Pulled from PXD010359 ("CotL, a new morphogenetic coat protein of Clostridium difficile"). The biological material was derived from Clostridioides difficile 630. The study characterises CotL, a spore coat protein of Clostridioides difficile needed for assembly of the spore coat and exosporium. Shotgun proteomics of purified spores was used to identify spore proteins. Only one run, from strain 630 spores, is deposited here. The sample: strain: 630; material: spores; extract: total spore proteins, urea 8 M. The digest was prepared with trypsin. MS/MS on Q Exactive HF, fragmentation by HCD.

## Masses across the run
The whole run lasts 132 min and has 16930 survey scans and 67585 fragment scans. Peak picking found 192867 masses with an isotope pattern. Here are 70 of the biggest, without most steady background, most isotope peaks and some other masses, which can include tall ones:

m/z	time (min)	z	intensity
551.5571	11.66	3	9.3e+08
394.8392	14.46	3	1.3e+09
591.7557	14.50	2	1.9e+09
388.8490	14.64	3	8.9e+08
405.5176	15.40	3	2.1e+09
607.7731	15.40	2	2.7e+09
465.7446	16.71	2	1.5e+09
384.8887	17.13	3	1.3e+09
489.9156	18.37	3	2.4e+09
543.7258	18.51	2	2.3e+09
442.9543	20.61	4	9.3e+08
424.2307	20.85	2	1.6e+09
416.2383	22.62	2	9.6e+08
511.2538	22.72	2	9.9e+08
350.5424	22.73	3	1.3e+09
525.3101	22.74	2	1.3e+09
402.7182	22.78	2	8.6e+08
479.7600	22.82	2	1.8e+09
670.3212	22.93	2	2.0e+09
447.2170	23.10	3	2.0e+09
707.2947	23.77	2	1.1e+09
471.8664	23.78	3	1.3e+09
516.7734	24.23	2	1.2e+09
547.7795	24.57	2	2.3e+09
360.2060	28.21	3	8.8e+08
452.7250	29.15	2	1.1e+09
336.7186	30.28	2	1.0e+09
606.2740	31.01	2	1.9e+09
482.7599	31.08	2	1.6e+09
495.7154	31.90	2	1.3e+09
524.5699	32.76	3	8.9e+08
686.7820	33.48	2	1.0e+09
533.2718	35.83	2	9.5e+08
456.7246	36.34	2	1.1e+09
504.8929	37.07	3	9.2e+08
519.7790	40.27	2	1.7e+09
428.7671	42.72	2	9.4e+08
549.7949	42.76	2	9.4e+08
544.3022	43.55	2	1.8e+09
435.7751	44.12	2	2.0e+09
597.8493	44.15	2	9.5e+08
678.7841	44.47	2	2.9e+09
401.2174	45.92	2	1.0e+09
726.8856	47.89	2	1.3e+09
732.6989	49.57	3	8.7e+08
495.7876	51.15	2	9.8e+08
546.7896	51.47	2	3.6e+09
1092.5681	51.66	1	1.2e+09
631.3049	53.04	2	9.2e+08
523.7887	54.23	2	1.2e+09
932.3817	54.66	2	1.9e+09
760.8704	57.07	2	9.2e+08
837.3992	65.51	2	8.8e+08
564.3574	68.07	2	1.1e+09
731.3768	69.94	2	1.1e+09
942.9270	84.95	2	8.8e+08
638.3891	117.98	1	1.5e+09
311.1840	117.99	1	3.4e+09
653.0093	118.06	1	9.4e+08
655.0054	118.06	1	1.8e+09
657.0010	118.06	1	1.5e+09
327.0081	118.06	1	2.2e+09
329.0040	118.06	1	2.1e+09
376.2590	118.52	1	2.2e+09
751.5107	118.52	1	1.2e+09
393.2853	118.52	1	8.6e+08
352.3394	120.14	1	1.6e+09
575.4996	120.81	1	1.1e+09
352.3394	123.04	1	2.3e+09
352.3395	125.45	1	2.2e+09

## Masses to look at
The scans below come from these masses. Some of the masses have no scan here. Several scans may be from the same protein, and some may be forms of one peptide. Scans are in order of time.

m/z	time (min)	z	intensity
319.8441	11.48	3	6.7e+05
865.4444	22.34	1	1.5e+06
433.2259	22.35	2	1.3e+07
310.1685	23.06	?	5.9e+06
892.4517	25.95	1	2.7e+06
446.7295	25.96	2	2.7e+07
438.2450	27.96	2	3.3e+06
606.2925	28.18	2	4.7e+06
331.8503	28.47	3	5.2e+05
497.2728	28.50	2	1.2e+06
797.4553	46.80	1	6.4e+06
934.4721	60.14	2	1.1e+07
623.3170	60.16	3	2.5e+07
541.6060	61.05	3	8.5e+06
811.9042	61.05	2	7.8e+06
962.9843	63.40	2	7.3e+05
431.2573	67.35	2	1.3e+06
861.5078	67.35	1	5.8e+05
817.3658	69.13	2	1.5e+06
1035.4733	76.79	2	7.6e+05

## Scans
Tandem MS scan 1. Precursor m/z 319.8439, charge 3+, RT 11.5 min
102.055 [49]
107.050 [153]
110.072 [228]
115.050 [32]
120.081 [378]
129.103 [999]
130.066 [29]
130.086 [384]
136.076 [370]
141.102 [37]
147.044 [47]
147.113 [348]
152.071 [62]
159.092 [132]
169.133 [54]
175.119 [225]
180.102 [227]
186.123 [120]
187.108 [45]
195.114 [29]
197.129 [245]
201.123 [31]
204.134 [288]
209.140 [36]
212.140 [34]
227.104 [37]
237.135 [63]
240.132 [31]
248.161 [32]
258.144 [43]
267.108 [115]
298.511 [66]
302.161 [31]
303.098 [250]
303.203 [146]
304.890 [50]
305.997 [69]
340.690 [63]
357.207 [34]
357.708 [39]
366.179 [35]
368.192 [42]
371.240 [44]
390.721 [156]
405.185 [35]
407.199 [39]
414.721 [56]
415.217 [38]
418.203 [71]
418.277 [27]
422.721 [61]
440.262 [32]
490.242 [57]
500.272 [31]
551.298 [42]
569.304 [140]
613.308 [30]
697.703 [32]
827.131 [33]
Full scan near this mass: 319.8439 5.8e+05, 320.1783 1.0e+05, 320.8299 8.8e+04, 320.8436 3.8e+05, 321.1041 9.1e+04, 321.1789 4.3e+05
Putative IDs:
1. LM[Oxidation]KEHVGK: highly likely, 95%
From: Deoxyribose-phosphate aldolase (deoC, Q18C22)
Explained peaks: y1 (147.113), y2 (204.134), y3 (303.203), y4 (440.262), y5 (569.304), y7(2+) (422.721), b3(2+) (195.114), y1-H2O (129.103), y1-NH3 (130.086), y2-H2O (186.123), y2-NH3 (187.108), y5-H2O (551.298), y6-NH3(2+) (340.690), y7-CH4SO(2+) (390.721), b2-CH4SO (197.129), precursor-CH4SO(3+) (298.511), internal-EHV (366.179), imm(E) (102.055), imm(H) (110.072)

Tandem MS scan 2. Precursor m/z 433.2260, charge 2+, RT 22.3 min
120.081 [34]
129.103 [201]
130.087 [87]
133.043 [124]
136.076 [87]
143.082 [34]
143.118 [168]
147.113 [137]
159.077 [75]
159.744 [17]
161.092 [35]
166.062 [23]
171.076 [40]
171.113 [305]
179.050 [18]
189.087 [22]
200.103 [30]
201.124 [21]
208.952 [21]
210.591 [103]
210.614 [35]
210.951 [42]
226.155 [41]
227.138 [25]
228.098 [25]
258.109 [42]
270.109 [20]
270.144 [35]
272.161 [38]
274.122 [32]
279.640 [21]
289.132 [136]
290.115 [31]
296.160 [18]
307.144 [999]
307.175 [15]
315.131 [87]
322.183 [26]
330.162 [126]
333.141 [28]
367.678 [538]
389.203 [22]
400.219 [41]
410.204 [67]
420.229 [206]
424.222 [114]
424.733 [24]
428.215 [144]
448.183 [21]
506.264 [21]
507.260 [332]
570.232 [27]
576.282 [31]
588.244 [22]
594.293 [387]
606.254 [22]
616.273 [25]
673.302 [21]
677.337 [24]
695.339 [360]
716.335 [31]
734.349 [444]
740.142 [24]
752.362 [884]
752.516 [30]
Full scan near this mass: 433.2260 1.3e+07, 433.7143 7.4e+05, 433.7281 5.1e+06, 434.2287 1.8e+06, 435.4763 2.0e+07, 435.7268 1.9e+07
Putative IDs:
1. LGTSSIC[Carbamidomethyl]K: almost certain, 99%
From: Deoxyribose-phosphate aldolase (deoC, Q18C22)
Explained peaks: y1 (147.113), y2 (307.144), y3 (420.229), y4 (507.260), y5 (594.293), y6 (695.339), y7 (752.362), b2 (171.113), b3 (272.161), y1-H2O (129.103), y1-NH3 (130.087), y2-H2O (289.132), y2-NH3 (290.115), y5-H2O (576.282), y6-H2O (677.337), y7-H2O (734.349), y7-H2O(2+) (367.678), b5-H2O (428.215), a2 (143.118), precursor-H2O(2+) (424.222), internal-GT (159.077), internal-TS-CO (161.092), internal-TS-H2O (171.076), internal-TS (189.087), internal-SI (201.124), internal-IC[Carbamidomethyl] (274.122), internal-GTSS (333.141), internal-TSSI (389.203), internal-SSIC[Carbamidomethyl] (448.183), imm(C(cam)) (133.043)

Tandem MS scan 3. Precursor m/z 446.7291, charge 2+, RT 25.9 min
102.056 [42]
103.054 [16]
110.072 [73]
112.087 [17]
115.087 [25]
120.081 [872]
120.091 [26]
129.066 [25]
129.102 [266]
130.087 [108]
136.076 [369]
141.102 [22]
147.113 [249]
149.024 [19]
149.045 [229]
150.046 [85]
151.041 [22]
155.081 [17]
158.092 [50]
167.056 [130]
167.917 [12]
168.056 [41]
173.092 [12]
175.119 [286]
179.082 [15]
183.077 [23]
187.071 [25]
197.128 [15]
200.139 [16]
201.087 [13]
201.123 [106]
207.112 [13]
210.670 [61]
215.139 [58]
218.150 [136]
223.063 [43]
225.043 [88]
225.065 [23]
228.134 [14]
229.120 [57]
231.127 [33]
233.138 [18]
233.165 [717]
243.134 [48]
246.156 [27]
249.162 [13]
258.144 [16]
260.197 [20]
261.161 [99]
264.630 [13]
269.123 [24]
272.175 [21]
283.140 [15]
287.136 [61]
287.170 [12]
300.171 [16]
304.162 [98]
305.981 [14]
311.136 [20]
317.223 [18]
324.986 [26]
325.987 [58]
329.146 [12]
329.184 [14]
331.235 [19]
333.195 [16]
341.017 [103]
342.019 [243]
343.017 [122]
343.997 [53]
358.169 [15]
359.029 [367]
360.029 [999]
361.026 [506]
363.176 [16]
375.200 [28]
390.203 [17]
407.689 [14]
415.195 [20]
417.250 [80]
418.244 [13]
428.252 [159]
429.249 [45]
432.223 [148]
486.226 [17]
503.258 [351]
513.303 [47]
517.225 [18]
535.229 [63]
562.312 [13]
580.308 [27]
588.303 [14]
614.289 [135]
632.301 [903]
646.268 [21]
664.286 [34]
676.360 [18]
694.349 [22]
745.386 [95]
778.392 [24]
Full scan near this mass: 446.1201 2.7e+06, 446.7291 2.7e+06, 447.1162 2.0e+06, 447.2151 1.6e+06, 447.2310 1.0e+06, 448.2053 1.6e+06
Putative IDs:
1. FIEAGAER: almost certain, 98%
From: Deoxyribose-phosphate aldolase (deoC, Q18C22)
Explained peaks: y1 (175.119), y2 (304.162), y3 (375.200), y4 (432.223), y5 (503.258), y6 (632.301), y7 (745.386), b2 (261.161), b3 (390.203), y1-NH3 (158.092), y2-NH3 (287.136), y3-NH3 (358.169), y4-NH3 (415.195), y6-H2O (614.289), a2 (233.165), internal-EAGA (329.146), imm(E) (102.056), imm(R-NH3) (112.087), imm(F) (120.081)

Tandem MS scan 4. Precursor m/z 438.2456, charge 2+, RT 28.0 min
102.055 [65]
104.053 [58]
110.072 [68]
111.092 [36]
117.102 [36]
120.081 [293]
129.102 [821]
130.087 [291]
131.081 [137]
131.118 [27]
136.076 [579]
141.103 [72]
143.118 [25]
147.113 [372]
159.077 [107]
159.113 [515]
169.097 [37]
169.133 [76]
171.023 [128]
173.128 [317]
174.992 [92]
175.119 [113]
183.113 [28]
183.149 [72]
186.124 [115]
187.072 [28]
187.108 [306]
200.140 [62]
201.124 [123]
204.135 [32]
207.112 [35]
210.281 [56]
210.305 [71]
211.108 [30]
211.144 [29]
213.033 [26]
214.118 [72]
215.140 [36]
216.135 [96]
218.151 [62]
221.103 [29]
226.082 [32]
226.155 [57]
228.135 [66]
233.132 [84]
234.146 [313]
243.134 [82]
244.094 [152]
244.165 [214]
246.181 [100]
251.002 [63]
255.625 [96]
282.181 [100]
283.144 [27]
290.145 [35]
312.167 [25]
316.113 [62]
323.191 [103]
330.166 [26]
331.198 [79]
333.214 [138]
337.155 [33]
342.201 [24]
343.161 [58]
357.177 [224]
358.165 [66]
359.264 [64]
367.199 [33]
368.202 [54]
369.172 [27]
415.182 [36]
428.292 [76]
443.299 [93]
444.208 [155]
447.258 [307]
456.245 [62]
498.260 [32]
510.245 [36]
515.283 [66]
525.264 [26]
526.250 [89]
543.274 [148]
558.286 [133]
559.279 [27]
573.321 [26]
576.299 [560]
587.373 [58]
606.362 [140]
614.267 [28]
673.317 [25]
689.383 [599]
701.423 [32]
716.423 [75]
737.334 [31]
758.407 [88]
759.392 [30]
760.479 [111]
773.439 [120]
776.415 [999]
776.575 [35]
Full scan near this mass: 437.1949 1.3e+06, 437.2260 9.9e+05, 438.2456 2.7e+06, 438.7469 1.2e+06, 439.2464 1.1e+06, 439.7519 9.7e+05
Putative IDs:
1. VSIENVSK: almost certain, 99%
From: ABC-type transport system, ATP-binding protein (CD630_19780, Q187T8)
Explained peaks: y1 (147.113), y2 (234.146), y3 (333.214), y4 (447.258), y5 (576.299), y6 (689.383), y7 (776.415), b2 (187.108), b5 (543.274), y1-H2O (129.102), y1-NH3 (130.087), y2-H2O (216.135), y5-H2O (558.286), y7-H2O (758.407), y7-NH3 (759.392), b2-H2O (169.097), b3-H2O (282.181), b5-H2O (525.264), b5-NH3 (526.250), a2 (159.113), a5 (515.283), internal-SI-CO (173.128), internal-SI-H2O (183.113), internal-NV-CO (186.124), internal-SI (201.124), internal-NV (214.118), internal-IE-CO (215.140), internal-EN-H2O (226.082), internal-IE (243.134), internal-EN (244.094), internal-SIE (330.166), internal-ENV (343.161), internal-IEN (357.177), internal-SIEN (444.208), internal-IENV (456.245), imm(E) (102.055)

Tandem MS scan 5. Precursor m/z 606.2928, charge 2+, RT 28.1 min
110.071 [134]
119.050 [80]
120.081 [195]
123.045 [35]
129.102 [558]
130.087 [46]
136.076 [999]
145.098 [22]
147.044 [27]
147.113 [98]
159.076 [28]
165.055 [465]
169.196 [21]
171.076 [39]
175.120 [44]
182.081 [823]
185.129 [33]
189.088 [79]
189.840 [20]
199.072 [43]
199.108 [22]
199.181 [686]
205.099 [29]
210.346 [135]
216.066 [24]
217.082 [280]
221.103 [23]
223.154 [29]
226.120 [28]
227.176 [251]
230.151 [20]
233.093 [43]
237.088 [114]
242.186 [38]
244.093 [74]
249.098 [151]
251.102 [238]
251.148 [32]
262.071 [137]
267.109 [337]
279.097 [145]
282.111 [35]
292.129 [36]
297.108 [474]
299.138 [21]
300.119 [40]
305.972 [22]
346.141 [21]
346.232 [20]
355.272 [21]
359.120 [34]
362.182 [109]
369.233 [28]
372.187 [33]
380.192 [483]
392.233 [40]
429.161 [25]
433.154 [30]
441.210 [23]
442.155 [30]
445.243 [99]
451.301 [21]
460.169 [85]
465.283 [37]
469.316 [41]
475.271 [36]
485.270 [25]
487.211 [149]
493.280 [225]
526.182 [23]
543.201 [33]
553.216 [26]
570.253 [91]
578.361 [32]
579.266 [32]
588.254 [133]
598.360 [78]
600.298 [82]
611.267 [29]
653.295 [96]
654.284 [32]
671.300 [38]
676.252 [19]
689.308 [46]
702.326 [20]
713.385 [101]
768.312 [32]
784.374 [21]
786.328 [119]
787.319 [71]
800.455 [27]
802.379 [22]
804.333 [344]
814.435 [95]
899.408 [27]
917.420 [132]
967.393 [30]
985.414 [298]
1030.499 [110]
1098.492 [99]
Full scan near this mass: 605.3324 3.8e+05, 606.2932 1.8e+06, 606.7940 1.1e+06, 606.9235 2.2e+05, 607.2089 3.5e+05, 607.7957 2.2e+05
Putative IDs:
1. ILKNEDTTDY: almost certain, 99%
From: Deoxyribose-phosphate aldolase (deoC, Q18C22)
Explained peaks: y1 (182.081), y2 (297.108), y8 (985.414), y9 (1098.492), b2 (227.176), b3 (355.272), b4 (469.316), b5 (598.360), b6 (713.385), b7 (814.435), b9 (1030.499), y2-H2O (279.097), y8-H2O (967.393), b4-H2O (451.301), a2 (199.181), internal-NED (359.120), internal-KNE (372.187), internal-DTTD (433.154), internal-NEDT (460.169), internal-LKNE (485.270), imm(Y) (136.076)

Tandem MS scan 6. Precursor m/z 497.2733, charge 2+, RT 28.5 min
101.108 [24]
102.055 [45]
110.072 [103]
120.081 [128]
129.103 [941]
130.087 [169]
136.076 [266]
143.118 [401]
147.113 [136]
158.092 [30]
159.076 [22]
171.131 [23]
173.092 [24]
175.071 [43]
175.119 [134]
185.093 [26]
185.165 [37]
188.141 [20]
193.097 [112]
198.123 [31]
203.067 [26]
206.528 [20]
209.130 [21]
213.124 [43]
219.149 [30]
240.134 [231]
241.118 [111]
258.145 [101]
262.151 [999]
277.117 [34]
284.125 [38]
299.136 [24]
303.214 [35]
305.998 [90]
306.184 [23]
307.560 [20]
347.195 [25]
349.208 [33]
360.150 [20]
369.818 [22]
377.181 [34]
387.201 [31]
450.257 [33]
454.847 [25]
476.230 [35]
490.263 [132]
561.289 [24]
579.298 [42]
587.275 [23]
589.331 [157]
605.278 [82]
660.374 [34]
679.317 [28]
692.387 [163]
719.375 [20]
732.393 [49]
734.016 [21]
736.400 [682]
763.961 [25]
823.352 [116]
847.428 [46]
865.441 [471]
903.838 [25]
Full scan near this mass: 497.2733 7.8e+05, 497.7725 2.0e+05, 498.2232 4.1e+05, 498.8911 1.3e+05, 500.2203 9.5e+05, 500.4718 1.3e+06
Putative IDs:
1. KEFVIDSR: almost certain, 99%
From: ABC-type transport system, ATP-binding protein (CD630_19780, Q187T8)
Explained peaks: y1 (175.119), y2 (262.151), y3 (377.181), y4 (490.263), y5 (589.331), y6 (736.400), y7 (865.441), b2 (258.145), b6 (732.393), y1-NH3 (158.092), y3-NH3 (360.150), y6-NH3 (719.375), y7-H2O (847.428), b2-H2O (240.134), b2-NH3 (241.118), b3-H2O (387.201), a1 (101.108), internal-DS-CO (175.071), internal-DS (203.067), internal-EF (277.117), imm(E) (102.055), imm(F) (120.081)

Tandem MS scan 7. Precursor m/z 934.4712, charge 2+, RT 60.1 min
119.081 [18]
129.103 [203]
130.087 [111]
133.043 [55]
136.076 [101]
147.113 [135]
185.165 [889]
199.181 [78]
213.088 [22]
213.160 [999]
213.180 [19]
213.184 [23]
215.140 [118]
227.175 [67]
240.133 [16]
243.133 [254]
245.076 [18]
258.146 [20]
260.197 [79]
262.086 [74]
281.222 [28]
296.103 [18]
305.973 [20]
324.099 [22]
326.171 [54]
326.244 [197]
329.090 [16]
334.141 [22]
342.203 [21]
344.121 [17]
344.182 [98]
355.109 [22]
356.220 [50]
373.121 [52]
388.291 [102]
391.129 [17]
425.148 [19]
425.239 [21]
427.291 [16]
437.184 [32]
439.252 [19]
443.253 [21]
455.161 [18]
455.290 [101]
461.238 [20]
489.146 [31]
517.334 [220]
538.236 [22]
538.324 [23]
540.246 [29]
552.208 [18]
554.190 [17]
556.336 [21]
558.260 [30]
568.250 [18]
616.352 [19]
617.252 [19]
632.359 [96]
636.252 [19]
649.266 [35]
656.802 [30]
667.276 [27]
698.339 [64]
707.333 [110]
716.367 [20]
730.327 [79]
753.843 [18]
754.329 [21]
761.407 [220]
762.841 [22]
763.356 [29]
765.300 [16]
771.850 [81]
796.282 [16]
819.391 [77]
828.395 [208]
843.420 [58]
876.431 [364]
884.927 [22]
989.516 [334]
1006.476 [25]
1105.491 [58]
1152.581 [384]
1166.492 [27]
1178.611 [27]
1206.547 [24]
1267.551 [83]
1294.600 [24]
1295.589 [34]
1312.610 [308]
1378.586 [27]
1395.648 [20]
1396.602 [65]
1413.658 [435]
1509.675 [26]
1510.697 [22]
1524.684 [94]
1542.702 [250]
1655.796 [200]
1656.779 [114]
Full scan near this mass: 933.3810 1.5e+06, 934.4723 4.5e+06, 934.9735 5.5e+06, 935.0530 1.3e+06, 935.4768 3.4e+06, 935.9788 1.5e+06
Putative IDs:
1. VIIETC[Carbamidomethyl]YLDEDEKIK: almost certain, 99%
From: Deoxyribose-phosphate aldolase (deoC, Q18C22)
Explained peaks: y1 (147.113), y2 (260.197), y3 (388.291), y4 (517.334), y5 (632.359), y6 (761.407), y7 (876.431), y8 (989.516), y9 (1152.581), y10 (1312.610), y10(2+) (656.802), y11 (1413.658), y11(2+) (707.333), y12 (1542.702), y12(2+) (771.850), y13 (1655.796), y13(2+) (828.395), y14(2+) (884.927), b2 (213.160), b3 (326.244), b4 (455.290), b5 (556.336), b6 (716.367), y1-H2O (129.103), y1-NH3 (130.087), y10-H2O (1294.600), y10-NH3 (1295.589), y11-H2O (1395.648), y12-H2O (1524.684), y12-H2O(2+) (762.841), y13-H2O(2+) (819.391), b5-H2O (538.324), a2 (185.165), a4 (427.291), internal-II-CO (199.181), internal-IE-CO (215.140), internal-II (227.175), internal-EK-H2O (240.133), internal-IE (243.133), internal-DE (245.076), internal-EK (258.146), internal-TC[Carbamidomethyl] (262.086), internal-C[Carbamidomethyl]Y (324.099), internal-IET-H2O (326.171), internal-IET (344.182), internal-IIE (356.220), internal-ETC[Carbamidomethyl]-H2O (373.121), internal-ETC[Carbamidomethyl] (391.129), internal-TC[Carbamidomethyl]Y (425.148), internal-C[Carbamidomethyl]YL (437.184), internal-DEDE (489.146), internal-TC[Carbamidomethyl]YL (538.236), internal-ETC[Carbamidomethyl]Y (554.190), imm(C(cam)) (133.043), imm(Y) (136.076)

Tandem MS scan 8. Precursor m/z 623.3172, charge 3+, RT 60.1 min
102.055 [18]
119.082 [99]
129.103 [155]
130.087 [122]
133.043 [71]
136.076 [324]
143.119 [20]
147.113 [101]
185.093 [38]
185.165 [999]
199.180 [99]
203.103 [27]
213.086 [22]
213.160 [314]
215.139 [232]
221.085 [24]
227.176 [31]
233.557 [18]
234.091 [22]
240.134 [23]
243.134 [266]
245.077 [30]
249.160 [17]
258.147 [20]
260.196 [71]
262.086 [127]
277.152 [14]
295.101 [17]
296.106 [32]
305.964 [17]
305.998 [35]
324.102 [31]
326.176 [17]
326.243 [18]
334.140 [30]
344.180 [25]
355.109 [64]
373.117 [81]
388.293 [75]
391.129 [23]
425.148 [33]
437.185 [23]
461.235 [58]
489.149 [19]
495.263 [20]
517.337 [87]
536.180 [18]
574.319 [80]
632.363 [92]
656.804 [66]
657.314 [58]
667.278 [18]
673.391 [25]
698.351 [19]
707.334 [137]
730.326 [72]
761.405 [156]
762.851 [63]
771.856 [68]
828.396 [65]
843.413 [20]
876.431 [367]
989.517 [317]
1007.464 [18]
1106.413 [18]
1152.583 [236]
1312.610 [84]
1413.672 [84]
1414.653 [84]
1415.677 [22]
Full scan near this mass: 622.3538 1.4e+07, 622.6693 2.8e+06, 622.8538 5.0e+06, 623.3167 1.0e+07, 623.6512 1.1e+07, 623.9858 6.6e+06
The same neutral mass as scan 7, in a different charge state and at about the same time. The peaks in common include scan 7's y8, y9, y10, y10(2+), y11, y11(2+), y12(2+) and y13(2+).
Putative IDs:
1. VIIETC[Carbamidomethyl]YLDEDEKIK: almost certain, 99%
From: Deoxyribose-phosphate aldolase (deoC, Q18C22)
Explained peaks: y1 (147.113), y2 (260.196), y3 (388.293), y4 (517.337), y5 (632.363), y6 (761.405), y7 (876.431), y8 (989.517), y8(2+) (495.263), y9 (1152.583), y10 (1312.610), y10(2+) (656.804), y11 (1413.672), y11(2+) (707.334), y12(2+) (771.856), y13(2+) (828.396), b2 (213.160), b3 (326.243), y1-H2O (129.103), y1-NH3 (130.087), y12-H2O(2+) (762.851), b6-H2O (698.351), a2 (185.165), internal-II-CO (199.180), internal-IE-CO (215.139), internal-II (227.176), internal-TC[Carbamidomethyl]-CO (234.091), internal-EK-H2O (240.134), internal-IE (243.134), internal-DE (245.077), internal-EK (258.147), internal-TC[Carbamidomethyl] (262.086), internal-C[Carbamidomethyl]Y-CO (296.106), internal-C[Carbamidomethyl]Y (324.102), internal-IET (344.180), internal-ETC[Carbamidomethyl]-H2O (373.117), internal-ETC[Carbamidomethyl] (391.129), internal-TC[Carbamidomethyl]Y (425.148), internal-C[Carbamidomethyl]YL (437.185), internal-DEDE (489.149), imm(E) (102.055), imm(C(cam)) (133.043), imm(Y) (136.076)

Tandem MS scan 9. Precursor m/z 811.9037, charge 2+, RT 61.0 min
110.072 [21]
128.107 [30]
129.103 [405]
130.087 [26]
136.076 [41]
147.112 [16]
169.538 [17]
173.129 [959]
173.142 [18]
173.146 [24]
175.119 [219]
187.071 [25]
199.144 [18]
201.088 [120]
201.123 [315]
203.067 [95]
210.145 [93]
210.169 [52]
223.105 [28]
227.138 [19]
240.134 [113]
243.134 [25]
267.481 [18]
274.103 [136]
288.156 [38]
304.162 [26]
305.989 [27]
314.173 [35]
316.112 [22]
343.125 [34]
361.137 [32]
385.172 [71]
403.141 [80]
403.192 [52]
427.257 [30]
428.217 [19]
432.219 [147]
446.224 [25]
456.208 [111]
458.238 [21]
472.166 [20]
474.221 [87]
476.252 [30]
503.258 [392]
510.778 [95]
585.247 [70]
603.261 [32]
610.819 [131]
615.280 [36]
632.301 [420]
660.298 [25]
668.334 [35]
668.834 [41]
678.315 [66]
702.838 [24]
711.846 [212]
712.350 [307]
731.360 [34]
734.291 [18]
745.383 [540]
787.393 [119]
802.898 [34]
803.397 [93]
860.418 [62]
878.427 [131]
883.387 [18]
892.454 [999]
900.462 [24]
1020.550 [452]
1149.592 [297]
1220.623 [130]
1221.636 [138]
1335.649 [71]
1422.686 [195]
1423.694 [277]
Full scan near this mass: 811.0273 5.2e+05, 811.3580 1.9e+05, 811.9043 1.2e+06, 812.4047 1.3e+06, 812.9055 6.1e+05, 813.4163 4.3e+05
Relative to scan 3, the neutral mass is about 730.35 Da heavier. The peaks in common include scan 3's y1, y2, y4, y5, y6 and y7.
Putative IDs:
1. SISDAEKFIEAGAER: almost certain, 99%
From: Deoxyribose-phosphate aldolase (deoC, Q18C22)
Explained peaks: y1 (175.119), y2 (304.162), y4 (432.219), y5 (503.258), y6 (632.301), y7 (745.383), y8 (892.454), y9 (1020.550), y9(2+) (510.778), y10 (1149.592), y11 (1220.623), y11(2+) (610.819), y12 (1335.649), y12(2+) (668.334), y13 (1422.686), y13(2+) (711.846), b2 (201.123), b3 (288.156), b5 (474.221), b6 (603.261), b7 (731.360), b8 (878.427), y6-NH3 (615.280), y13-H2O(2+) (702.838), b4-H2O (385.172), b5-H2O (456.208), b6-H2O (585.247), b8-H2O (860.418), a2 (173.129), a5 (446.224), precursor-H2O(2+) (802.898), precursor-NH3(2+) (803.397), internal-DA (187.071), internal-AE (201.088), internal-SD (203.067), internal-IE (243.134), internal-SDA (274.103), internal-IEA (314.173), internal-DAE (316.112), internal-AEKF (476.252), y12(2+) M+1 (668.834), y13(2+) M+1 (712.350), y11 M+1 (1221.636), y13 M+1 (1423.694)

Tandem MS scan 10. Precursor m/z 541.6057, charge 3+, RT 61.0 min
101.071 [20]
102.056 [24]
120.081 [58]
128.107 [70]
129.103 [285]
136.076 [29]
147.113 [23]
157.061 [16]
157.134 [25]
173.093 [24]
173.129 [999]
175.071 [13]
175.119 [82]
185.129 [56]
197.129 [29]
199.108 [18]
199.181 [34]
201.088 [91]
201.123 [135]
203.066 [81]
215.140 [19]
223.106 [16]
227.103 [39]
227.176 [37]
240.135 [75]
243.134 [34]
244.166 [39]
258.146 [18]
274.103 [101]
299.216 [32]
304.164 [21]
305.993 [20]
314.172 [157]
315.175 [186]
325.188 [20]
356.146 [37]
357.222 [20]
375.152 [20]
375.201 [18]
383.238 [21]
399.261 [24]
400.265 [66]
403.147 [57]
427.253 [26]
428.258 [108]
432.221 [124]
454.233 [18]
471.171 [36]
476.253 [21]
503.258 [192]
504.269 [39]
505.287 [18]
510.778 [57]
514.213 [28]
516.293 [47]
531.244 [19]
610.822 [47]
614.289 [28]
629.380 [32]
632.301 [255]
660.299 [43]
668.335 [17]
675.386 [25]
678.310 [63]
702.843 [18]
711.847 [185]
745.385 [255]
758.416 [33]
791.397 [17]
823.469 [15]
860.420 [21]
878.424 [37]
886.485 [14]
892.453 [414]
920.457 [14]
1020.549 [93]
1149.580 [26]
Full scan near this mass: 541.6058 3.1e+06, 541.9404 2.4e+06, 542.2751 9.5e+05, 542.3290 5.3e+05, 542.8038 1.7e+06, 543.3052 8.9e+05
Same neutral mass as scan 9, in a different charge state and at about the same time. Recurring here: that scan's y6, y7, y8, y9, y9(2+), y11(2+), y12(2+) and y13(2+).
Putative IDs:
1. SISDAEKFIEAGAER: almost certain, 99%
From: Deoxyribose-phosphate aldolase (deoC, Q18C22)
Explained peaks: y1 (175.119), y2 (304.164), y3 (375.201), y4 (432.221), y5 (503.258), y6 (632.301), y7 (745.385), y8 (892.453), y9 (1020.549), y9(2+) (510.778), y11(2+) (610.822), y12(2+) (668.335), y13(2+) (711.847), b2 (201.123), b8 (878.424), y6-H2O (614.289), y13-H2O(2+) (702.843), b8-H2O (860.420), a2 (173.129), internal-AE-CO (173.093), internal-SD-CO (175.071), internal-AE (201.088), internal-SD (203.066), internal-IE-CO (215.140), internal-EK-H2O (240.135), internal-IE (243.134), internal-EK (258.146), internal-SDA (274.103), internal-IEA (314.172), internal-SDAE (403.147), internal-AEKF (476.253), imm(E) (102.056), imm(F) (120.081)

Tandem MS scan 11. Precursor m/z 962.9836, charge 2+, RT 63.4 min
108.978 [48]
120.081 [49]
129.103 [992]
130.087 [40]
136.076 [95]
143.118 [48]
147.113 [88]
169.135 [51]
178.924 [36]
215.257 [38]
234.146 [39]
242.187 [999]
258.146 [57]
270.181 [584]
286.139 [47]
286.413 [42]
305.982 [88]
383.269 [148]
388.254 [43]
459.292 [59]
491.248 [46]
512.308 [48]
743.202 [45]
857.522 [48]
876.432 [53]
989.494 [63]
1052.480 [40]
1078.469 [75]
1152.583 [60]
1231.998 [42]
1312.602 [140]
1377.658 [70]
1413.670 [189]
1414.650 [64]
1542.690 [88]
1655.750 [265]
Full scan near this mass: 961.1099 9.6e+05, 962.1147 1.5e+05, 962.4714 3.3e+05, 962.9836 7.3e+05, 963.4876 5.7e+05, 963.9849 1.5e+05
Compared with scan 8, this peptide measures about 57.02 Da heavier. Shared peaks include scan 8's y1, y7, y9, y10 and y11. Moved by the same mass: scan 8's b2 to 270.181, b3 to 383.269.
Putative IDs:
1. [Carbamidomethyl]-VIIETC[Carbamidomethyl]YLDEDEKIK: more likely than not, 70%
2. something unlisted: less likely, 30%
From: Deoxyribose-phosphate aldolase (deoC, Q18C22), if the peptide is right
Explained peaks: y1 (147.113), y7 (876.432), y9 (1152.583), y10 (1312.602), y11 (1413.670), y12 (1542.690), b2 (270.181), b3 (383.269), b4 (512.308), y1-NH3 (130.087), a1 (129.103), a2 (242.187), internal-EK (258.146), imm(Y) (136.076)

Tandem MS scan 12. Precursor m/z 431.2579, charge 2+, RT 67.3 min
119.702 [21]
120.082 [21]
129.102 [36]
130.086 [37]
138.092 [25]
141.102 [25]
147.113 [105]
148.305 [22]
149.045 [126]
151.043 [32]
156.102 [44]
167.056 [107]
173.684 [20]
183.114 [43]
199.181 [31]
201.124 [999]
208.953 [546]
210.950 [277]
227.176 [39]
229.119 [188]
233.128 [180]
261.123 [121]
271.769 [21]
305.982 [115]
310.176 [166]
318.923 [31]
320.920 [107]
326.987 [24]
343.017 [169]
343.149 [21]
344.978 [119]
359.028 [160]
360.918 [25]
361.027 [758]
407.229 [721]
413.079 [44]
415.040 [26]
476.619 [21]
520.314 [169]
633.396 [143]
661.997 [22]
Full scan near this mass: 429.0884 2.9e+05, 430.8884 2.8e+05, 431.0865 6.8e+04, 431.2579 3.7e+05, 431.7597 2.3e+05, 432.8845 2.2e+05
Putative IDs:
1. DLLLPYK: highly likely, 85%
2. something unlisted: less likely, 15%
From: ABC-type transport system, ATP-binding protein (CD630_19780, Q187T8)
Explained peaks: y1 (147.113), y2 (310.176), y3 (407.229), y4 (520.314), y5 (633.396), b2 (229.119), y1-H2O (129.102), y1-NH3 (130.086), a2 (201.124), internal-LL-CO (199.181), internal-LL (227.176), internal-PY-CO (233.128), internal-PY (261.123)

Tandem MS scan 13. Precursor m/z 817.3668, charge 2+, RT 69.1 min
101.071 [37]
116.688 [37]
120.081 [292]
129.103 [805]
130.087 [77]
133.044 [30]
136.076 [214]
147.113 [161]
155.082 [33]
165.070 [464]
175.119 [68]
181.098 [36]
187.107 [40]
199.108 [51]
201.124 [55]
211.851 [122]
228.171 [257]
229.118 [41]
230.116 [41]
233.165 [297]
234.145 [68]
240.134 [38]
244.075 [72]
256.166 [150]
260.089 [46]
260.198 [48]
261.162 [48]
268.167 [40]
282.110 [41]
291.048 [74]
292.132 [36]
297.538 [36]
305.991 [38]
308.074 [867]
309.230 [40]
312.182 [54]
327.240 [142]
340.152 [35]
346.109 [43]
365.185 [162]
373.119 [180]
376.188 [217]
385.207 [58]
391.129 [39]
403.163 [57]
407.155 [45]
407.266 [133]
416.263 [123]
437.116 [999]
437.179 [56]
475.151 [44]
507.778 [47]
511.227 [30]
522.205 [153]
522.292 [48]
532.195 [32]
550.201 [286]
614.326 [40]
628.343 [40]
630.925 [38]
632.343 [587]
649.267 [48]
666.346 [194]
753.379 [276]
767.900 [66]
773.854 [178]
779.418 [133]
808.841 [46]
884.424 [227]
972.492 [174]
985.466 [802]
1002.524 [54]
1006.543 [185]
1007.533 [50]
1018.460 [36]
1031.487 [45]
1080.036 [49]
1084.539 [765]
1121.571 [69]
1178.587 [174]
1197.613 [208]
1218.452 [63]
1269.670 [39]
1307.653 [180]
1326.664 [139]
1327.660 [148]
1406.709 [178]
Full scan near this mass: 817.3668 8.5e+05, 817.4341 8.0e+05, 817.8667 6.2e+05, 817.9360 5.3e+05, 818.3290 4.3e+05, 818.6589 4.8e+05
Putative IDs:
1. M[Oxidation]C[Carbamidomethyl]EIVTMSGSDFIK: almost certain, 99%
From: Deoxyribose-phosphate aldolase (deoC, Q18C22)
Explained peaks: y1 (147.113), y2 (260.198), y3 (407.266), y4 (522.292), y6 (666.346), y7 (753.379), y8 (884.424), y9 (985.466), y10 (1084.539), y11 (1197.613), y12 (1326.664), b2 (308.074), b3 (437.116), b4 (550.201), b5 (649.267), y1-H2O (129.103), y1-NH3 (130.087), b2-CH4SO (244.075), b3-CH4SO (373.119), b4-H2O (532.195), a4 (522.205), internal-VT (201.124), internal-FI-CO (233.165), internal-GSD (260.089), internal-FI (261.162), internal-DFI (376.188), internal-C[Carbamidomethyl]EI (403.163), internal-GSDF (407.155), imm(F) (120.081), imm(C(cam)) (133.044), y12 M+1 (1327.660)

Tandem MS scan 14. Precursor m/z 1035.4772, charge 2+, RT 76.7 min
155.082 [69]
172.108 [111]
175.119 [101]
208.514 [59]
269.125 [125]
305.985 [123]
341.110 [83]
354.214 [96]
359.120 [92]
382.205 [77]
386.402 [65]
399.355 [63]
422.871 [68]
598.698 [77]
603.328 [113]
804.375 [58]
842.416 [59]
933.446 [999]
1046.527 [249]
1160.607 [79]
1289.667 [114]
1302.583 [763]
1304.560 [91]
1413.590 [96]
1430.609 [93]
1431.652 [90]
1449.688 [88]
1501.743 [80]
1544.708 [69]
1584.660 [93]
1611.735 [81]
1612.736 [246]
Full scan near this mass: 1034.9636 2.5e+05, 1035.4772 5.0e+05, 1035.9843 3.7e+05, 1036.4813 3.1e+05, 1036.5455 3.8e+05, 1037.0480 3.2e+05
Putative IDs: none found

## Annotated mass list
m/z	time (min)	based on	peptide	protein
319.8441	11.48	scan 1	LM[Oxidation]KEHVGK	deoC
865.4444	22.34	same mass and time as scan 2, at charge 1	LGTSSIC[Carbamidomethyl]K	deoC
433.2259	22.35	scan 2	LGTSSIC[Carbamidomethyl]K	deoC
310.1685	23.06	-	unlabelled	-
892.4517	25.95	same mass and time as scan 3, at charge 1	FIEAGAER	deoC
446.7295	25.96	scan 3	FIEAGAER	deoC
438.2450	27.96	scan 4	VSIENVSK	ABC-type transport system, ATP-binding protein (Q187T8)
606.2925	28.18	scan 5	ILKNEDTTDY	deoC
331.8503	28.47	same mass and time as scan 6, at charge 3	KEFVIDSR	ABC-type transport system, ATP-binding protein (Q187T8)
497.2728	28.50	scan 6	KEFVIDSR	ABC-type transport system, ATP-binding protein (Q187T8)
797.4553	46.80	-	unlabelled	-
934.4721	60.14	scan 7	VIIETC[Carbamidomethyl]YLDEDEKIK	deoC
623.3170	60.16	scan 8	VIIETC[Carbamidomethyl]YLDEDEKIK	deoC
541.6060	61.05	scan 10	SISDAEKFIEAGAER	deoC
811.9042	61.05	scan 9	SISDAEKFIEAGAER	deoC
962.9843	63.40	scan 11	[Carbamidomethyl]-VIIETC[Carbamidomethyl]YLDEDEKIK (uncertain)	deoC, if the peptide is right
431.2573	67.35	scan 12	DLLLPYK	ABC-type transport system, ATP-binding protein (Q187T8)
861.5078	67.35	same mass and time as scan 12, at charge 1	DLLLPYK	ABC-type transport system, ATP-binding protein (Q187T8)
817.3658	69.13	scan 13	M[Oxidation]C[Carbamidomethyl]EIVTMSGSDFIK	deoC
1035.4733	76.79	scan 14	unlabelled	-

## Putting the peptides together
- Scans 1, 2, 3, 5, 7, 8, 9, 10 and 13: 7 peptides of Deoxyribose-phosphate aldolase (deoC, Q18C22). These scans cover residues 123-151, 168-175 and 187-219 of its 219 residues. Scan 11 may belong here too.
- Scans 4, 6 and 12: 3 peptides of ABC-type transport system, ATP-binding protein (CD630_19780, Q187T8). These scans cover residues 16-23, 85-91 and 217-224 of its 245 residues.